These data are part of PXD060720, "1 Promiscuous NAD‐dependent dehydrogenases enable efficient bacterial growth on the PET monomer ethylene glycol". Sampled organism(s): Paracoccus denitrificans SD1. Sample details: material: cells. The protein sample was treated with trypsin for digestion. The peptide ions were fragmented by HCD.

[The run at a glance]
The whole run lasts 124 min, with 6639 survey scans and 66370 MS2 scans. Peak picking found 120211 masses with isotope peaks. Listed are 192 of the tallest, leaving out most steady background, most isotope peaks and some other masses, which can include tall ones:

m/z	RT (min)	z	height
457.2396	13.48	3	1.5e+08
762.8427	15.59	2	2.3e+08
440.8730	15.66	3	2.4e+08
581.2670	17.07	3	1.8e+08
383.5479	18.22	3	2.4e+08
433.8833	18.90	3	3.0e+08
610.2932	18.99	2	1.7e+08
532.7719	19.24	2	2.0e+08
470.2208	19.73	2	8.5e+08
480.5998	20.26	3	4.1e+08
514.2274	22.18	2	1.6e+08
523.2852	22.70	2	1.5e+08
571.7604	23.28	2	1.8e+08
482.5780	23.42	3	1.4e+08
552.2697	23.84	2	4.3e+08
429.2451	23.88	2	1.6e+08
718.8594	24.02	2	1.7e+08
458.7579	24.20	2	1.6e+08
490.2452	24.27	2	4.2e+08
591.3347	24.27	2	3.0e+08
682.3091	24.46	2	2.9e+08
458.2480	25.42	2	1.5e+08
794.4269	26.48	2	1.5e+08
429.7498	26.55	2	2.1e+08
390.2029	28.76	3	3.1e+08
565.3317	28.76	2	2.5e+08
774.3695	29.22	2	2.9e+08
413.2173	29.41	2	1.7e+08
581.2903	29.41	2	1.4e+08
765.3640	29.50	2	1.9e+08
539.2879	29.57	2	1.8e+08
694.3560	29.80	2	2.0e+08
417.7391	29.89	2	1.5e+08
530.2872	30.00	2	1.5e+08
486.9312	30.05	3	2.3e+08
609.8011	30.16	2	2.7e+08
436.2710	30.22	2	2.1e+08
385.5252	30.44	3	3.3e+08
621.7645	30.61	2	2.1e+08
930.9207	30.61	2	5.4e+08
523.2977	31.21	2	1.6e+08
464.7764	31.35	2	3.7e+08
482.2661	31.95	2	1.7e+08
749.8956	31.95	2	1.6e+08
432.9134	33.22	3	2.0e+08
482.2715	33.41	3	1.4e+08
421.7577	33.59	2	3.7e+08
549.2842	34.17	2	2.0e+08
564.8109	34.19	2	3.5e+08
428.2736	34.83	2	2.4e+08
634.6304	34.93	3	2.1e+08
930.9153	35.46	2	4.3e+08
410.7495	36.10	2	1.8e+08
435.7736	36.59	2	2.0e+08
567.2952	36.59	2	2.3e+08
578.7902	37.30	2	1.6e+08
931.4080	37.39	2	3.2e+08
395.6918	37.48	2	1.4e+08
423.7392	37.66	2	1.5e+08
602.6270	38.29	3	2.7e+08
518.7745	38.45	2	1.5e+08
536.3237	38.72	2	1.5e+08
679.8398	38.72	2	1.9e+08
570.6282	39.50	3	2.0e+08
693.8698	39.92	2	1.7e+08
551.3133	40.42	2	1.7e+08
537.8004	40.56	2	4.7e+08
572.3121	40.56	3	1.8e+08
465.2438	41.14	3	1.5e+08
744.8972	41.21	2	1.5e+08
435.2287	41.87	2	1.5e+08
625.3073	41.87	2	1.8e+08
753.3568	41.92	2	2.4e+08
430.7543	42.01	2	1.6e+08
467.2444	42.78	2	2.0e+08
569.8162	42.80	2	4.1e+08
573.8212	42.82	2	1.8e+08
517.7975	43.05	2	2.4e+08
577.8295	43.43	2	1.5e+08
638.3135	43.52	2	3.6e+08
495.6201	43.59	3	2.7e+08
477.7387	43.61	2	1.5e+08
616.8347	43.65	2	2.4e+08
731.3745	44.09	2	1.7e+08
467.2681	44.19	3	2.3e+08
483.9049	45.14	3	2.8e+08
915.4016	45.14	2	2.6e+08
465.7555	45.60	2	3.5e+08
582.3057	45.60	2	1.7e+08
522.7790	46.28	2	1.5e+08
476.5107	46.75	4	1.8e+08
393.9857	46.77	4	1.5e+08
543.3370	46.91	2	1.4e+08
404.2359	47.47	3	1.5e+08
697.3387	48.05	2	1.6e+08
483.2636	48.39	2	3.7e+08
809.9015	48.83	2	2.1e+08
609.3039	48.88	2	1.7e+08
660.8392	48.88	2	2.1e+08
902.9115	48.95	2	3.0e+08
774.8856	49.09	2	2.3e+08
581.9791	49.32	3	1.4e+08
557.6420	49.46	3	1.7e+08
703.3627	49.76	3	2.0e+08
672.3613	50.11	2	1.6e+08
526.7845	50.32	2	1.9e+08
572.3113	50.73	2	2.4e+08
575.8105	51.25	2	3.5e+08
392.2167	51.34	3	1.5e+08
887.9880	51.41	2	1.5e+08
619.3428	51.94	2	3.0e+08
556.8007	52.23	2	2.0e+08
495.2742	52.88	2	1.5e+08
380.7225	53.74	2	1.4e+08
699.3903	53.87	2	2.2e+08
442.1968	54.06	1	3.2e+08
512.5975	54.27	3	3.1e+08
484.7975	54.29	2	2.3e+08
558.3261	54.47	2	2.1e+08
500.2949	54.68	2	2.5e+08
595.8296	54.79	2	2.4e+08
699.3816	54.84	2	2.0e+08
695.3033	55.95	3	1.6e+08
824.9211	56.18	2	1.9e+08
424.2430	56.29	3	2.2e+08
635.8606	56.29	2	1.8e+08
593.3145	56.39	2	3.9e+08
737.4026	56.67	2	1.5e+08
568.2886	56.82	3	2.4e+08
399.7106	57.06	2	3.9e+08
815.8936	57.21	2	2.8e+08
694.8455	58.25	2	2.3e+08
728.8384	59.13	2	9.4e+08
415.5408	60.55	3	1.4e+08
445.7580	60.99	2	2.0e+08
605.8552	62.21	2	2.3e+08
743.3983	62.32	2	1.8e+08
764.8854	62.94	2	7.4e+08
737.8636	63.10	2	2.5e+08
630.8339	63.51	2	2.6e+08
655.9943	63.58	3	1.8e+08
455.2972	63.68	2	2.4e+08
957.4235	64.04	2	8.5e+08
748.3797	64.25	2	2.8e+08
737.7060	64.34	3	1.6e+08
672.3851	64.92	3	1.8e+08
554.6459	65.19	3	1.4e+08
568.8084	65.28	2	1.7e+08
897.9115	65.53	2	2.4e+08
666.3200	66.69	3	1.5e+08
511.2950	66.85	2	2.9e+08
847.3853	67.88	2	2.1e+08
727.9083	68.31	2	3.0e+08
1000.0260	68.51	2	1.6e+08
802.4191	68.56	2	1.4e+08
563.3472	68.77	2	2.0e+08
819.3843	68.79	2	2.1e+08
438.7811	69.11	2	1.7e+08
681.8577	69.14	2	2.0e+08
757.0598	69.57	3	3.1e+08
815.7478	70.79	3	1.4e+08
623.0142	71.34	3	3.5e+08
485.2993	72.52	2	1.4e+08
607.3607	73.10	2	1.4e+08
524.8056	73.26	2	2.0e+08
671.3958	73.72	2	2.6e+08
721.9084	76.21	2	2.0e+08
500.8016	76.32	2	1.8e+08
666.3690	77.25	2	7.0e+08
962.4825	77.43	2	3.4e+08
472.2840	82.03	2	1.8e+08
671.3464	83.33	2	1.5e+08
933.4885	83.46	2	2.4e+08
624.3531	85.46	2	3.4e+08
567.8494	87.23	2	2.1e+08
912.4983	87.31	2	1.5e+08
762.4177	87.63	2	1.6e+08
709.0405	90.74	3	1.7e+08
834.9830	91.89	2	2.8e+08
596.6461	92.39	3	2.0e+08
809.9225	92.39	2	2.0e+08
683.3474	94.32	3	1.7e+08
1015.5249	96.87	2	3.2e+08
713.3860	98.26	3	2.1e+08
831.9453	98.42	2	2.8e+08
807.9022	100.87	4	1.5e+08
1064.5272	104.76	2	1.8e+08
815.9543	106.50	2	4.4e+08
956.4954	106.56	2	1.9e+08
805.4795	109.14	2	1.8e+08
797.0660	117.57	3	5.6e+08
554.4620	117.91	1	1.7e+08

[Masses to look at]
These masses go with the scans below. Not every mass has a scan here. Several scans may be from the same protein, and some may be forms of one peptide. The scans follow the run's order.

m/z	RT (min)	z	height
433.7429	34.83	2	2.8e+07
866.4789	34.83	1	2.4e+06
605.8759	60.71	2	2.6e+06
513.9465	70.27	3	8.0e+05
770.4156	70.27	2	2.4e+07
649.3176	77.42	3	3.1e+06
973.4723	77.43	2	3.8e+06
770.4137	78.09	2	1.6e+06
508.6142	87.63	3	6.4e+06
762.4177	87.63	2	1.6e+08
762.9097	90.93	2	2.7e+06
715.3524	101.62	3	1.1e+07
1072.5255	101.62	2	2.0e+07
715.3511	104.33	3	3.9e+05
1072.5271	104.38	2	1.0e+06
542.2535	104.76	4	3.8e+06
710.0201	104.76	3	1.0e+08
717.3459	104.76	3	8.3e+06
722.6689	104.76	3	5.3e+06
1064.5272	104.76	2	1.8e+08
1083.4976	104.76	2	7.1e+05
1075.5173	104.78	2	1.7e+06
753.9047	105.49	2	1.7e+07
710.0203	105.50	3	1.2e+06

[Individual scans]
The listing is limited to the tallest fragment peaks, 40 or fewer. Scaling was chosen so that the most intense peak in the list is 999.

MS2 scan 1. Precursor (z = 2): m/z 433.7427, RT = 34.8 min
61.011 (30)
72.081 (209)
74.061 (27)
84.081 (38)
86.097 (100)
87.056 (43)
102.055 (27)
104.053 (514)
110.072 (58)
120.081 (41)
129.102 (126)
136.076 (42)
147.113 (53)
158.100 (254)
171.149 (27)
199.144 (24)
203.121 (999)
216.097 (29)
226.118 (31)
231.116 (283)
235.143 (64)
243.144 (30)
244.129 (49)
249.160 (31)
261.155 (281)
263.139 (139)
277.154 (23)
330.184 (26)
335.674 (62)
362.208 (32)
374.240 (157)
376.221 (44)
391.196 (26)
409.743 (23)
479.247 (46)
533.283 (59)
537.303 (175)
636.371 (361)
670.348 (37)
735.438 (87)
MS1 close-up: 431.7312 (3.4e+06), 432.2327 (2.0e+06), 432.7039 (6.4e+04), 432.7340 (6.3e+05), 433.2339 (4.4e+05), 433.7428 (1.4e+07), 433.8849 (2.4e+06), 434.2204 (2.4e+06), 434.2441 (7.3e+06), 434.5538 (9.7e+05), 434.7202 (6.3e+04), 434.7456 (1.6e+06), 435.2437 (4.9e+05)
Top candidate: MVVYLNK (confidence 0.99)
From: Elongation factor Tu (tuf1, A1B002)
Interpreted peaks: 72.08 is imm V; 84.08 is imm K-NH3; 86.10 is imm L/I; 87.06 is imm N; 104.05 is imm M; 129.10 is y1-H2O; 136.08 is imm Y; 147.11 is y1; 171.15 is int VV-CO; 199.14 is int VV; 203.12 is a2; 231.12 is b2; 235.14 is int VY-CO; 243.14 is y2-H2O; 244.13 is y2-NH3; 249.16 is int YL-CO; 261.16 is y2; 263.14 is int VY; 277.15 is int YL; 330.18 is b3; 362.21 is int VVY; 374.24 is y3; 376.22 is int VYL; 391.20 is int YLN; 537.30 is y4; 636.37 is y5; 735.44 is y6

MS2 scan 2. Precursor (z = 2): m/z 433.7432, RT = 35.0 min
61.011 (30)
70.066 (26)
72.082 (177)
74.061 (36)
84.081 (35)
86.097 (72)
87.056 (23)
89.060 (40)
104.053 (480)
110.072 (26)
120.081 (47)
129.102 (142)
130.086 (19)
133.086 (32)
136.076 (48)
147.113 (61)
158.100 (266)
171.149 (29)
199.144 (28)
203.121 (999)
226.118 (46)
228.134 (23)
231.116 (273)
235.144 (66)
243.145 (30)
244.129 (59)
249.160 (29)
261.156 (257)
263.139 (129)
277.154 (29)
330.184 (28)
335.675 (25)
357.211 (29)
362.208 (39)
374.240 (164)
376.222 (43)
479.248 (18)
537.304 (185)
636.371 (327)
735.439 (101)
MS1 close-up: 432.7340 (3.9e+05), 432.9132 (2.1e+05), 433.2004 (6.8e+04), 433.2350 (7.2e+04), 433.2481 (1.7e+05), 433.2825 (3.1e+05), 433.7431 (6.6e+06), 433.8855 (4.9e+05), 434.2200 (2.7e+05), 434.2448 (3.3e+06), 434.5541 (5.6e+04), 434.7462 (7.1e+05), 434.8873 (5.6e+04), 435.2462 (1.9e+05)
The same precursor as scan 1 and at about the same time. The peaks in common include scan 1's b2, b3, y1, y2, y3, y4, y5 and y6.
Top candidate: MVVYLNK (confidence 0.99)
From: Elongation factor Tu (tuf1, A1B002)
Interpreted peaks: 72.08 is imm V; 84.08 is imm K-NH3; 86.10 is imm L/I; 87.06 is imm N; 104.05 is imm M; 129.10 is y1-H2O; 130.09 is y1-NH3; 136.08 is imm Y; 147.11 is y1; 171.15 is int VV-CO; 199.14 is int VV; 203.12 is a2; 228.13 is int LN; 231.12 is b2; 235.14 is int VY-CO; 243.15 is y2-H2O; 244.13 is y2-NH3; 249.16 is int YL-CO; 261.16 is y2; 263.14 is int VY; 277.15 is int YL; 330.18 is b3; 357.21 is y3-NH3; 362.21 is int VVY; 374.24 is y3; 376.22 is int VYL; 537.30 is y4; 636.37 is y5; 735.44 is y6

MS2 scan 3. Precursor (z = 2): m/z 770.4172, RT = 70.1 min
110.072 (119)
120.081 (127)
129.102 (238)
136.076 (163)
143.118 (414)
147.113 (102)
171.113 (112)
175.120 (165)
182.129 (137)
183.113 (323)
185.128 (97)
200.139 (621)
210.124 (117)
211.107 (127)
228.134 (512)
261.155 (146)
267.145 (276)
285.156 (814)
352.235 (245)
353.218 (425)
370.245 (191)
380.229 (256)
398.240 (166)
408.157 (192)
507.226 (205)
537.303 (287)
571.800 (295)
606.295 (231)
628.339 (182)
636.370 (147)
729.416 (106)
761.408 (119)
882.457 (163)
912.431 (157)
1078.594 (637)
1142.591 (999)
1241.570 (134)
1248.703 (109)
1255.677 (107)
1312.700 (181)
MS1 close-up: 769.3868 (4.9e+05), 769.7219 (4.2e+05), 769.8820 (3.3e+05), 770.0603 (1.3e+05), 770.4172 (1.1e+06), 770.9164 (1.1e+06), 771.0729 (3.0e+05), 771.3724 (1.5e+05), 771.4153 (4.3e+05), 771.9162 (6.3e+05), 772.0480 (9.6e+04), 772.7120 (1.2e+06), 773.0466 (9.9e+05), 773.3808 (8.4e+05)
Against scan 2, this peptide measures about 673.35 Da heavier. Recurring here: that scan's y1, y2, y4 and y5.
Top candidate: QVGIPYM[+15.9949]VVYLNK (confidence 0.99)
From: Elongation factor Tu (tuf1, A1B002)
Interpreted peaks: 129.10 is y1-H2O; 136.08 is imm Y; 143.12 is int GI-CO; 147.11 is y1; 171.11 is int GI; 200.14 is a2; 210.12 is b2-H2O; 211.11 is b2-NH3; 228.13 is b2; 261.16 is y2; 267.15 is b3-H2O; 285.16 is b3; 370.25 is a4; 380.23 is b4-H2O; 398.24 is b4; 408.16 is int PYM[+15.9949]; 507.23 is int PYM[+15.9949]V; 537.30 is y4; 571.80 is y9++; 606.30 is int PYM[+15.9949]VV; 628.34 is y10++; 636.37 is y5; 761.41 is p-H2O++; 1078.59 is y9-CH4SO; 1142.59 is y9; 1248.70 is y11-CH4SO; 1255.68 is y10; 1312.70 is y11

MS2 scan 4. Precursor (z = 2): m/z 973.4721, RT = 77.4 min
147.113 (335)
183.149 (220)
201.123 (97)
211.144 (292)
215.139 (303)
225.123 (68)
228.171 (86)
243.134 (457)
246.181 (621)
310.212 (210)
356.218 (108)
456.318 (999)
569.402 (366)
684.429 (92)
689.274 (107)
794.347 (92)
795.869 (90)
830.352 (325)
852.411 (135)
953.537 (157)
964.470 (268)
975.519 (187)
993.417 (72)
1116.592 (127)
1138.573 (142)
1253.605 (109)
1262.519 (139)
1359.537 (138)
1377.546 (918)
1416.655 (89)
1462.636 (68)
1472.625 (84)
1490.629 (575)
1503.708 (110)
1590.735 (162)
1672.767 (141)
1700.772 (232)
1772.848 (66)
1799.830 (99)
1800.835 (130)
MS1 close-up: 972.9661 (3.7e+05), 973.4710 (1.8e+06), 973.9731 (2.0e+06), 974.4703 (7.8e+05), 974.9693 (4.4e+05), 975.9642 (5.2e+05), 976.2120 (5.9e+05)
Top candidate: no reliable match

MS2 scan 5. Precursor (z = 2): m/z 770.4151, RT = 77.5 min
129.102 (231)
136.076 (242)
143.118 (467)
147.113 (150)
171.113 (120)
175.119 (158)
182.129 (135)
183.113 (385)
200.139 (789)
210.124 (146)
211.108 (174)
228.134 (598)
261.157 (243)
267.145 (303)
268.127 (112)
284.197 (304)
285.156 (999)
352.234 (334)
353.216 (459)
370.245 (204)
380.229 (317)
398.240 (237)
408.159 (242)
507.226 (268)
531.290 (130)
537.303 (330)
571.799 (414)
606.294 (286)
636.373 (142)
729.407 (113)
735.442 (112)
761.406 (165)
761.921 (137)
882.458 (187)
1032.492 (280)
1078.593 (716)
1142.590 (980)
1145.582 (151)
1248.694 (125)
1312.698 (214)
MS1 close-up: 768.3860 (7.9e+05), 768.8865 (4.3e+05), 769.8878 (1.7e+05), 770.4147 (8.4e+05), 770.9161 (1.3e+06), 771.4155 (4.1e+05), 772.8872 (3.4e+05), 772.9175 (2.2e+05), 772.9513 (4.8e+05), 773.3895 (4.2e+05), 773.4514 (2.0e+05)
The same precursor as scan 3, but 7 min later. Shared peaks include that scan's b4, y1, y2, y4, y5, y9, y9++ and y11.
Top candidate: QVGIPYM[+15.9949]VVYLNK (confidence 0.99)
From: Elongation factor Tu (tuf1, A1B002)
Interpreted peaks: 129.10 is y1-H2O; 136.08 is imm Y; 143.12 is int GI-CO; 147.11 is y1; 171.11 is int GI; 200.14 is a2; 210.12 is b2-H2O; 211.11 is b2-NH3; 228.13 is b2; 261.16 is y2; 267.15 is b3-H2O; 268.13 is b3-NH3; 285.16 is b3; 370.25 is a4; 380.23 is b4-H2O; 398.24 is b4; 408.16 is int PYM[+15.9949]; 507.23 is int PYM[+15.9949]V; 537.30 is y4; 571.80 is y9++; 606.29 is int PYM[+15.9949]VV; 636.37 is y5; 735.44 is y6; 761.41 is p-H2O++; 1078.59 is y9-CH4SO; 1142.59 is y9; 1248.69 is y11-CH4SO; 1312.70 is y11

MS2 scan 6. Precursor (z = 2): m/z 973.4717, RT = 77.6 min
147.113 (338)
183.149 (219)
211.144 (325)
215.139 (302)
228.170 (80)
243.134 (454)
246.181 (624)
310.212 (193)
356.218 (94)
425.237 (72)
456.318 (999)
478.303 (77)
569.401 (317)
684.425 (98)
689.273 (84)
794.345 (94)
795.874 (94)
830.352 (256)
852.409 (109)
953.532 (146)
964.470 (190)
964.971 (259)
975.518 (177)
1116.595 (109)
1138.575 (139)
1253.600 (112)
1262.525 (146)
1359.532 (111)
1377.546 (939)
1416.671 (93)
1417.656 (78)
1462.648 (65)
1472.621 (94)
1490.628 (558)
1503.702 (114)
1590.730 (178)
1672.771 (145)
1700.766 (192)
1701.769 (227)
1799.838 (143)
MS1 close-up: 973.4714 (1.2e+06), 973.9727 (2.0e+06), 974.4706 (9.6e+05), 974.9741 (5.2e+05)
Top candidate: ELLSSYDYPGDDIPIVK with a sodium ion in place of a proton (+21.982 Da) (unlocalised) (confidence 0.90)
From: Elongation factor Tu (tuf1, A1B002)
Interpreted peaks: 147.11 is y1; 183.15 is int IP-CO; 211.14 is int IP; 215.14 is a2; 228.17 is y2-H2O; 243.13 is b2; 246.18 is y2; 310.21 is int PIV; 356.22 is b3; 425.24 is b4-H2O; 456.32 is y4; 569.40 is y5; 684.43 is y6; 795.87 is y14++; 830.35 is b7; 852.41 is y15++; 953.53 is y9; 964.47 is p-H2O++; 964.97 is p-H2O++ isotope; 1116.60 is y10; 1253.60 is y11; 1262.53 is b11; 1359.53 is b12-H2O; 1377.55 is b12; 1416.67 is y12; 1472.62 is b13-H2O; 1490.63 is b13; 1503.70 is y13; 1590.73 is y14; 1672.77 is a15; 1700.77 is b15; 1701.77 is b15 isotope; 1799.84 is b16

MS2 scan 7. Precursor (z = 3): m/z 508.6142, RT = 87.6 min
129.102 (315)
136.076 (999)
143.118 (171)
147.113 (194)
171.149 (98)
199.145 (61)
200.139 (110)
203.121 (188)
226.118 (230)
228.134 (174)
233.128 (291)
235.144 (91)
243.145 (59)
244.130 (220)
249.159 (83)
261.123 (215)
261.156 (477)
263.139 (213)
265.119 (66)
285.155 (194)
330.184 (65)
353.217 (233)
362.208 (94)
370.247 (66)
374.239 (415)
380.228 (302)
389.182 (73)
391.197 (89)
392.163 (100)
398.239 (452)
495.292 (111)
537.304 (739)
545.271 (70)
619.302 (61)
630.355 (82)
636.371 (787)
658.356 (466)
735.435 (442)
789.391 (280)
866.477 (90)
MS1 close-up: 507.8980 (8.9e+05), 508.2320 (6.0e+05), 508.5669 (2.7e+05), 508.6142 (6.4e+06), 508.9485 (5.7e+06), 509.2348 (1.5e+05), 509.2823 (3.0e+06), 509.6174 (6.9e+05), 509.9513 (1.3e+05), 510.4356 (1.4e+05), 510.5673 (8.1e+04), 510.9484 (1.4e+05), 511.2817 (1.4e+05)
Compared with scan 5, the neutral mass is about 15.99 Da lighter. Recurring here: scan 5's b2, b3, b4, y1, y2, y4, y5 and y6.
Top candidate: QVGIPYMVVYLNK (confidence 0.98)
From: Elongation factor Tu (tuf1, A1B002)
Interpreted peaks: 129.10 is y1-H2O; 136.08 is imm Y; 147.11 is y1; 171.15 is int VV-CO; 199.15 is int VV; 200.14 is a2; 228.13 is b2; 233.13 is int PY-CO; 235.14 is int VY-CO; 243.15 is y2-H2O; 244.13 is y2-NH3; 261.12 is int PY; 261.16 is y2; 263.14 is int VY; 285.16 is b3; 330.18 is int MVV; 362.21 is int VVY; 370.25 is a4; 374.24 is y3; 380.23 is b4-H2O; 391.20 is int YLN; 392.16 is int PYM; 398.24 is b4; 495.29 is b5; 537.30 is y4; 636.37 is y5; 658.36 is b6; 735.44 is y6; 789.39 is b7; 866.48 is y7

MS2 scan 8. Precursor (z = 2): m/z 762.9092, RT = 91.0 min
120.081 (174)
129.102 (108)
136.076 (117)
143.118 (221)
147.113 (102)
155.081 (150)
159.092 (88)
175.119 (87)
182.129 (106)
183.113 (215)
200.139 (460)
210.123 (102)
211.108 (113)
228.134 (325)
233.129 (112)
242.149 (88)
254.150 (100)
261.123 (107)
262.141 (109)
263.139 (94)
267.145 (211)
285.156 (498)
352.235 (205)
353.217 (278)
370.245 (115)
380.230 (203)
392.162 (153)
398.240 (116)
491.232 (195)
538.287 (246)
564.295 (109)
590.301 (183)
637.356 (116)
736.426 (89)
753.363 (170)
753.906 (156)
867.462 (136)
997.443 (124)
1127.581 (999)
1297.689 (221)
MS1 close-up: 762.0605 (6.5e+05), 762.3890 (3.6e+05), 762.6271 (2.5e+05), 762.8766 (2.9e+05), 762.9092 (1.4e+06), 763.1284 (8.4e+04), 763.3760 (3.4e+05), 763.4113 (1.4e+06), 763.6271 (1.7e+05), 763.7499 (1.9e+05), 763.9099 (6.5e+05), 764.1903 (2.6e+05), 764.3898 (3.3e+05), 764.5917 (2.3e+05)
Relative to scan 7, the neutral mass is about 0.98 Da heavier. Shared peaks include scan 7's b2, b3, b4 and y1. Shifted by that mass: scan 7's y2 to 262.14, y4 to 538.29, y5 to 637.36, y6 to 736.43, y7 to 867.46.
Top candidate: QVGIPYMVVYLN[+0.9840]K (confidence 0.99)
From: Elongation factor Tu (tuf1, A1B002)
Interpreted peaks: 129.10 is y1-H2O; 136.08 is imm Y; 147.11 is y1; 200.14 is a2; 210.12 is b2-H2O; 211.11 is b2-NH3; 228.13 is b2; 233.13 is int PY-CO; 261.12 is int PY; 262.14 is y2; 263.14 is int VY; 267.15 is b3-H2O; 285.16 is b3; 370.25 is a4; 380.23 is b4-H2O; 392.16 is int PYM; 398.24 is b4; 491.23 is int PYMV; 538.29 is y4; 564.30 is y9++; 590.30 is int PYMVV; 637.36 is y5; 736.43 is y6; 753.36 is int PYMVVY; 753.91 is p-H2O++; 867.46 is y7; 1127.58 is y9; 1297.69 is y11

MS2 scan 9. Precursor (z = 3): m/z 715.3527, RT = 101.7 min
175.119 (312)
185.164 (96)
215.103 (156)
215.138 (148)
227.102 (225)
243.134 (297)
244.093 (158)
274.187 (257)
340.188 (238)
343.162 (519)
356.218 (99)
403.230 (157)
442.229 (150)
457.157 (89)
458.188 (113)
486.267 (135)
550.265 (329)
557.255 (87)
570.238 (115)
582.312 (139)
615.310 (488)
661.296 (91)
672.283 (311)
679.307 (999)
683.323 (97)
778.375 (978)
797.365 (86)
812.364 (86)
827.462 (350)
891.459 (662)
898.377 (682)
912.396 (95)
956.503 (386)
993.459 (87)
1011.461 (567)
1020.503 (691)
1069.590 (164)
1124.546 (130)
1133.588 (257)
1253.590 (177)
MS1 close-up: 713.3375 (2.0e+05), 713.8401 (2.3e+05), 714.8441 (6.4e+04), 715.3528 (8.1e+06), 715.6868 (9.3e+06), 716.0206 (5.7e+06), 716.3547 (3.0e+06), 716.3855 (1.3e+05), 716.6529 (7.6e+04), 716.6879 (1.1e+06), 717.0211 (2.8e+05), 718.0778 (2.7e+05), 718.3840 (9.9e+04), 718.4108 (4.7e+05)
Top candidate: VDQVDDPELLELVEM[+15.9949]EVR (confidence 0.99)
From: Elongation factor Tu (tuf1, A1B002)
Interpreted peaks: 175.12 is y1; 215.10 is b2; 215.14 is int EL-CO; 227.10 is int PE; 243.13 is int EL; 244.09 is int DQ; 274.19 is y2; 340.19 is int PEL; 343.16 is b3; 356.22 is int ELL; 403.23 is y3; 442.23 is b4; 457.16 is int DDPE; 458.19 is int DQVD; 486.27 is y4-CH4SO; 550.27 is y4; 557.26 is b5; 582.31 is int PELLE; 615.31 is y5-CH4SO; 661.30 is y5-H2O; 672.28 is b6; 679.31 is y5; 778.38 is y6; 827.46 is y7-CH4SO; 891.46 is y7; 898.38 is b8; 956.50 is y8-CH4SO; 993.46 is b9-H2O; 1011.46 is b9; 1020.50 is y8; 1069.59 is y9-CH4SO; 1124.55 is b10; 1133.59 is y9; 1253.59 is b11

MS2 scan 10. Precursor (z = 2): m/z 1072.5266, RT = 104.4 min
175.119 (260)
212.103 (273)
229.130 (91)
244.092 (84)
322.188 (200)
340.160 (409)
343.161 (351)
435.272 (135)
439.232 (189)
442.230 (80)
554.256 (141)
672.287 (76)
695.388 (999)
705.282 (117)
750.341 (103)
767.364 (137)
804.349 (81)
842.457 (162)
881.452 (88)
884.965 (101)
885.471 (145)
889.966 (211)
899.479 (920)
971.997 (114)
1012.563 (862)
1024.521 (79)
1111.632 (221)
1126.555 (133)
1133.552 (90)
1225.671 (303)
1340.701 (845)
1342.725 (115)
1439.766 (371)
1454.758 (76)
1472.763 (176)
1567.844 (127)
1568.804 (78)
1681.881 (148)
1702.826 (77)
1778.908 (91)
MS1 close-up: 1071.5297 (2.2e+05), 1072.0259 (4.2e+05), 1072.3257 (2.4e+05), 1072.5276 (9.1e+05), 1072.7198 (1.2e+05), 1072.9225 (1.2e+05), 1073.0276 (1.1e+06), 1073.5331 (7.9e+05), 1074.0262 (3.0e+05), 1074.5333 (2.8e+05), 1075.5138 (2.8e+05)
Top candidate: SDYPNQVNNVLGFPYLFR via the M+1 peak (confidence 0.90)
From: Malate dehydrogenase (Oxaloacetate-decarboxylating) (NADP(+)), Phosphate acetyltransferase (Pden_0848, A1B0B6)
Interpreted peaks: 175.12 is y1; 212.10 is int PN; 322.19 is y2; 340.16 is int PNQ; 435.27 is y3; 439.23 is int PNQV; 695.39 is y5; 705.28 is b6; 804.35 is b7; 842.46 is y6; 899.48 is y7; 1012.56 is y8; 1111.63 is y9; 1225.67 is y10

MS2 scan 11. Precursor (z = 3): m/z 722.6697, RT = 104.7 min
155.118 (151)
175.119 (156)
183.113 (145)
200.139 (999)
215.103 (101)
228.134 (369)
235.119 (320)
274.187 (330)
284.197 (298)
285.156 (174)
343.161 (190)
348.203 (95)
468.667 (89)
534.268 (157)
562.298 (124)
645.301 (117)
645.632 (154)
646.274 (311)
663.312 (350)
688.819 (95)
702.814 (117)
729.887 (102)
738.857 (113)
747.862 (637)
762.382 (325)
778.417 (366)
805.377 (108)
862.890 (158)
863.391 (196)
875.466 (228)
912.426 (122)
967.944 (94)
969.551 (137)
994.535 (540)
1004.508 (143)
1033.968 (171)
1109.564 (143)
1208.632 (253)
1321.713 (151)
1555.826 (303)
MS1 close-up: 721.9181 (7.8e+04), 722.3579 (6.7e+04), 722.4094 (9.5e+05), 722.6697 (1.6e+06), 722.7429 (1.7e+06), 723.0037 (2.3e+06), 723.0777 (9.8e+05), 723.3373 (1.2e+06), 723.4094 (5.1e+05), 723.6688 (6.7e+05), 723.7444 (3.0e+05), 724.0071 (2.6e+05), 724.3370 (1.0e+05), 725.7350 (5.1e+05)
Relative to scan 9, the neutral mass is about 21.95 Da heavier. Shared peaks include that scan's b2, b3, y1 and y2.
Top candidate: VDQVDDPELLELVEMEVR plus a calcium ion in place of two protons (+37.947 Da), site not determined (confidence 0.90)
From: Elongation factor Tu (tuf1, A1B002)
Interpreted peaks: 175.12 is y1; 215.10 is b2; 274.19 is y2; 343.16 is b3; 534.27 is y4; 645.30 is y5-H2O; 663.31 is y5; 762.38 is y6; 805.38 is y13++; 862.89 is y14++; 863.39 is y14++ isotope; 875.47 is y7; 912.43 is y15++; 967.94 is y16-NH3++; 1004.51 is y8; 1033.97 is y17++

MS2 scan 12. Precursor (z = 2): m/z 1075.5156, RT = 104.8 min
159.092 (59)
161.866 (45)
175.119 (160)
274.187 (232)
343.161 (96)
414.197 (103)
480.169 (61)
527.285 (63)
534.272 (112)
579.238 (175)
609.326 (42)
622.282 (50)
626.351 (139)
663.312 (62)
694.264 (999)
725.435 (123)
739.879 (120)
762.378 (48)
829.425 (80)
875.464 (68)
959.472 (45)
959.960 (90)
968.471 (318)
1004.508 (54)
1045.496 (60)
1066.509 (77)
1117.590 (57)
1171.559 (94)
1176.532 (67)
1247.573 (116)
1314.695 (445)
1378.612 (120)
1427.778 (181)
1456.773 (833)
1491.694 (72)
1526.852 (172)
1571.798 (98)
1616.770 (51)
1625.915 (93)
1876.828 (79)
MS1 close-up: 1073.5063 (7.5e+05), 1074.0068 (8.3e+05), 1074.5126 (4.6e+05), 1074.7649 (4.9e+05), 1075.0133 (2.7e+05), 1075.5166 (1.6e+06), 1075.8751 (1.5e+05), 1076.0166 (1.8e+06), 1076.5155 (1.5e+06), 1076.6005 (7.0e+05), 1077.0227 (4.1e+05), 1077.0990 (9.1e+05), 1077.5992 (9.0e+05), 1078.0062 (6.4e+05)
Against scan 9, the neutral mass is about 5.98 Da heavier. Shared peaks include scan 9's b3, y1 and y2.
Top candidate: VDQVDDPELLELVEMEVR + a sodium ion in place of a proton (+21.982 Da) (site open) (confidence 0.90)
From: Elongation factor Tu (tuf1, A1B002)
Interpreted peaks: 175.12 is y1; 274.19 is y2; 343.16 is b3; 480.17 is int DQVD[+21.9819]; 534.27 is y4; 579.24 is b5; 663.31 is y5; 694.26 is b6; 762.38 is y6; 875.46 is y7; 959.47 is y16-H2O++; 959.96 is y16-NH3++; 968.47 is y16++; 1004.51 is y8; 1066.51 is p-H2O++; 1117.59 is y9; 1456.77 is y12; 1571.80 is y13; 1616.77 is b14

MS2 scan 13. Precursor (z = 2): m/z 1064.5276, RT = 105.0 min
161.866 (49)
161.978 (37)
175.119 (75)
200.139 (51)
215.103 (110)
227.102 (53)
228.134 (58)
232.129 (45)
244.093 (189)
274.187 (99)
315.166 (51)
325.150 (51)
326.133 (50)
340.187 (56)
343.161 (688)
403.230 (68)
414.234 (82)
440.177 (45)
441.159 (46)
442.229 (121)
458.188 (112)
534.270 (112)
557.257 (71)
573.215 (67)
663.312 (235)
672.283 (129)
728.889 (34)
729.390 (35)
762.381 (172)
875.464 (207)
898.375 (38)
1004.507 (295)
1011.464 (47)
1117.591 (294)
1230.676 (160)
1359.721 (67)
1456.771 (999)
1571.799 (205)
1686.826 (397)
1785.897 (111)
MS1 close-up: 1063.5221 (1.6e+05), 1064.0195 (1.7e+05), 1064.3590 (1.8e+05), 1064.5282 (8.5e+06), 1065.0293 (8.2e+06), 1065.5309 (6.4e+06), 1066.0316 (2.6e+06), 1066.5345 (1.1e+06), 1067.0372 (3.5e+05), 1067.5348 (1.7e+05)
Against scan 9, this peptide measures about 16.00 Da lighter. Recurring here: scan 9's b4, b5, b6, b8, b9, y1, y2 and y3. Shifted by that mass: that scan's y4 to 534.27, y5 to 663.31, y6 to 762.38, y7 to 875.46, y8 to 1004.51.
Top candidate: VDQVDDPELLELVEMEVR (confidence 0.99)
From: Elongation factor Tu (tuf1, A1B002)
Interpreted peaks: 175.12 is y1; 200.14 is int QV-CO; 215.10 is b2; 227.10 is int PE; 228.13 is int QV; 244.09 is int DQ; 274.19 is y2; 315.17 is a3; 325.15 is b3-H2O; 326.13 is b3-NH3; 340.19 is int PEL; 343.16 is b3; 403.23 is y3; 414.23 is a4; 442.23 is b4; 458.19 is int DQVD; 534.27 is y4; 557.26 is b5; 663.31 is y5; 672.28 is b6; 728.89 is y12++; 729.39 is y12++ isotope; 762.38 is y6; 875.46 is y7; 898.38 is b8; 1004.51 is y8; 1011.46 is b9; 1117.59 is y9; 1230.68 is y10; 1359.72 is y11; 1456.77 is y12; 1571.80 is y13; 1686.83 is y14; 1785.90 is y15

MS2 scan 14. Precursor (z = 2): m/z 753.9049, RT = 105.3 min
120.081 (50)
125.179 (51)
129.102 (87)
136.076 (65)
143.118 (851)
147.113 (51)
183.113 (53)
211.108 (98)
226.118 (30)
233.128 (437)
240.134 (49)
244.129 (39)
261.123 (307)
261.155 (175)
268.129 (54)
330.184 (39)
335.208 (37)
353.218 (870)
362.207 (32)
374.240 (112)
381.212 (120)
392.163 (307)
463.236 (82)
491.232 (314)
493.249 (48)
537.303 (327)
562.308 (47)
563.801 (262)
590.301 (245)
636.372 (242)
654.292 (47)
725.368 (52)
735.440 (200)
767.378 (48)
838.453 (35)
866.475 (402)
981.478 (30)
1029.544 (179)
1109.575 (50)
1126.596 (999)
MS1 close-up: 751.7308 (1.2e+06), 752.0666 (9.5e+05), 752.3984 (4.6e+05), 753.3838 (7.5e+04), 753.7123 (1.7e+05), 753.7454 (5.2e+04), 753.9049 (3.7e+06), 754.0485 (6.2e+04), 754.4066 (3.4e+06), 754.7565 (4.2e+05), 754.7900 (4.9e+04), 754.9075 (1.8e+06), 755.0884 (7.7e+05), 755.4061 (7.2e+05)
Against scan 7, the neutral mass is about 17.03 Da lighter. The peaks in common include scan 7's y1, y2, y3, y4, y5, y6 and y7. Shifted by that mass: scan 7's b2 to 211.11, b3 to 268.13, b4 to 381.21.
Top candidate: [-17.0265]-QVGIPYMVVYLNK (confidence 0.99)
From: Elongation factor Tu (tuf1, A1B002)
Interpreted peaks: 129.10 is y1-H2O; 136.08 is imm Y; 147.11 is y1; 183.11 is a2; 211.11 is b2; 233.13 is int PY-CO; 240.13 is a3; 244.13 is y2-NH3; 261.12 is int PY; 261.16 is y2; 268.13 is b3; 330.18 is int MVV; 353.22 is a4; 362.21 is int VVY; 374.24 is y3; 381.21 is b4; 392.16 is int PYM; 491.23 is int PYMV; 493.25 is int YMVV; 537.30 is y4; 563.80 is y9++; 590.30 is int PYMVV; 636.37 is y5; 735.44 is y6; 866.48 is y7; 1029.54 is y8; 1109.58 is y9-NH3; 1126.60 is y9

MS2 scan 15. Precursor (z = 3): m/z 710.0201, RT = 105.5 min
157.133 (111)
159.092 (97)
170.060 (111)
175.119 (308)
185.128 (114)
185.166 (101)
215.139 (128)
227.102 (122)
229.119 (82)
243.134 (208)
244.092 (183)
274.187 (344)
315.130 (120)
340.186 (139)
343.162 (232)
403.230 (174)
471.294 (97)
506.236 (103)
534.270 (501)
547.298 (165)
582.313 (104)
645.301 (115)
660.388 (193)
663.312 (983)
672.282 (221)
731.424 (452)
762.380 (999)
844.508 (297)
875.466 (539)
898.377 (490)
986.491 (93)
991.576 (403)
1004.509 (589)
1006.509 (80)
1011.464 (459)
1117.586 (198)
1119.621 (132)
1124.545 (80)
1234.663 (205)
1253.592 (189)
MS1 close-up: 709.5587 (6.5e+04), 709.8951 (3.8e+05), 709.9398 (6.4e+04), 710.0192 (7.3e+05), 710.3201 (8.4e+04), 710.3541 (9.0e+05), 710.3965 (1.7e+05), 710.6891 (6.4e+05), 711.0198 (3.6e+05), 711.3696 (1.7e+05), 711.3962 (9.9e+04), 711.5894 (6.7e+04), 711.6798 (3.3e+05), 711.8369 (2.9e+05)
The same neutral mass as scan 13, in a different charge state. Shared peaks include that scan's y2, y3, y4, y5, y6, y7, y8 and y9.
Top candidate: VDQVDDPELLELVEMEVR (confidence 0.99)
From: Elongation factor Tu (tuf1, A1B002)
Interpreted peaks: 175.12 is y1; 215.14 is int EL-CO; 227.10 is int PE; 229.12 is int VE; 243.13 is int EL; 244.09 is int DQ; 274.19 is y2; 340.19 is int PEL; 343.16 is b3; 403.23 is y3; 534.27 is y4; 582.31 is int PELLE; 645.30 is y5-H2O; 663.31 is y5; 672.28 is b6; 762.38 is y6; 875.47 is y7; 898.38 is b8; 986.49 is y8-H2O; 1004.51 is y8; 1011.46 is b9; 1117.59 is y9; 1124.55 is b10; 1253.59 is b11

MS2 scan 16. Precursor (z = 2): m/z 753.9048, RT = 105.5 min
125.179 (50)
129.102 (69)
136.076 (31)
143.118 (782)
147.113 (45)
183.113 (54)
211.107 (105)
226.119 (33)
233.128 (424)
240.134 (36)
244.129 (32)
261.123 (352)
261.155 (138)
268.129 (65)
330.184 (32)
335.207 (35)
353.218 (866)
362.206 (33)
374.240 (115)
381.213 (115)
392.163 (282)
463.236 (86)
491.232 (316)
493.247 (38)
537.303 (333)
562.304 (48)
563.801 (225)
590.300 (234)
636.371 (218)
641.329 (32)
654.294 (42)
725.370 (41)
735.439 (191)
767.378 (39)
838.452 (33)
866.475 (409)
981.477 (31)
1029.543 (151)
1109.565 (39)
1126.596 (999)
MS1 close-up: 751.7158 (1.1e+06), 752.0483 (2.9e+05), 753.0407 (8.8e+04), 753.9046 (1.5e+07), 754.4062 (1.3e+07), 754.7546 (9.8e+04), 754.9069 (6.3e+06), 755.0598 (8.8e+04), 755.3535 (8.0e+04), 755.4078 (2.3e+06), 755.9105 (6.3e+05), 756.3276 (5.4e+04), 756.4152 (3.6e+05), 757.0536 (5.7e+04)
The same precursor as scan 14 and at about the same time. Shared peaks include scan 14's y3, y4, y5, y6, y7, y8, y9 and y9++.
Top candidate: [-17.0265]-QVGIPYMVVYLNK (confidence 0.99)
From: Elongation factor Tu (tuf1, A1B002)
Interpreted peaks: 129.10 is y1-H2O; 136.08 is imm Y; 147.11 is y1; 183.11 is a2; 211.11 is b2; 233.13 is int PY-CO; 240.13 is a3; 244.13 is y2-NH3; 261.12 is int PY; 261.16 is y2; 268.13 is b3; 330.18 is int MVV; 353.22 is a4; 362.21 is int VVY; 374.24 is y3; 381.21 is b4; 392.16 is int PYM; 491.23 is int PYMV; 493.25 is int YMVV; 537.30 is y4; 563.80 is y9++; 590.30 is int PYMVV; 636.37 is y5; 641.33 is b6; 735.44 is y6; 866.48 is y7; 1029.54 is y8; 1109.57 is y9-NH3; 1126.60 is y9

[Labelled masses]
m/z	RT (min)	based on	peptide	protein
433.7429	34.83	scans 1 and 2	MVVYLNK	tuf1
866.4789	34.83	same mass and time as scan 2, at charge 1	MVVYLNK	tuf1
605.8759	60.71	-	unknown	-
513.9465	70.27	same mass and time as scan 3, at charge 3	QVGIPYM[+15.9949]VVYLNK	tuf1
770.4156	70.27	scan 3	QVGIPYM[+15.9949]VVYLNK	tuf1
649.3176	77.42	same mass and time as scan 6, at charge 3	ELLSSYDYPGDDIPIVK plus a sodium ion in place of a proton (+21.982 Da), site not determined	tuf1
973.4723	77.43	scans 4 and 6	ELLSSYDYPGDDIPIVK + a sodium ion in place of a proton (+21.982 Da) (site open)	tuf1
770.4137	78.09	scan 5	QVGIPYM[+15.9949]VVYLNK	tuf1
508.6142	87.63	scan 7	QVGIPYMVVYLNK	tuf1
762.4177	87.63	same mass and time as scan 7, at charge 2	QVGIPYMVVYLNK	tuf1
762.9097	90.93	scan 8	QVGIPYMVVYLN[+0.9840]K	tuf1
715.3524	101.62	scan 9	VDQVDDPELLELVEM[+15.9949]EVR	tuf1
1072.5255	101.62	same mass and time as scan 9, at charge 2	VDQVDDPELLELVEM[+15.9949]EVR	tuf1
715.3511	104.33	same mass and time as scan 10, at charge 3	SDYPNQVNNVLGFPYLFR via the M+1 peak	Malate dehydrogenase (Oxaloacetate-decarboxylating) (NADP(+)), Phosphate acetyltransferase (A1B0B6)
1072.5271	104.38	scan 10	SDYPNQVNNVLGFPYLFR via the M+1 peak	Malate dehydrogenase (Oxaloacetate-decarboxylating) (NADP(+)), Phosphate acetyltransferase (A1B0B6)
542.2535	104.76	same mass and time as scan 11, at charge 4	VDQVDDPELLELVEMEVR + a calcium ion in place of two protons (+37.947 Da) (site open)	tuf1
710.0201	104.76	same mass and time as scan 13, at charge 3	VDQVDDPELLELVEMEVR	tuf1
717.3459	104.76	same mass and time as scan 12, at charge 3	VDQVDDPELLELVEMEVR plus a sodium ion in place of a proton (+21.982 Da), site not determined	tuf1
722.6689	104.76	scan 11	VDQVDDPELLELVEMEVR plus a calcium ion in place of two protons (+37.947 Da), site not determined	tuf1
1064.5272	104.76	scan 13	VDQVDDPELLELVEMEVR	tuf1
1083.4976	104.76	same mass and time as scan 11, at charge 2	VDQVDDPELLELVEMEVR + a calcium ion in place of two protons (+37.947 Da) (site open)	tuf1
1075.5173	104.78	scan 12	VDQVDDPELLELVEMEVR plus a sodium ion in place of a proton (+21.982 Da), site not determined	tuf1
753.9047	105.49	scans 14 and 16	[-17.0265]-QVGIPYMVVYLNK	tuf1
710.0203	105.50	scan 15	VDQVDDPELLELVEMEVR	tuf1

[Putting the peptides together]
- Scans 1, 2, 3, 5, 6, 7, 8, 9, 11, 12, 13, 14, 15 and 16: 4 peptides of Elongation factor Tu (tuf1, A1B002). These scans cover residues 120-167 of its 391 residues.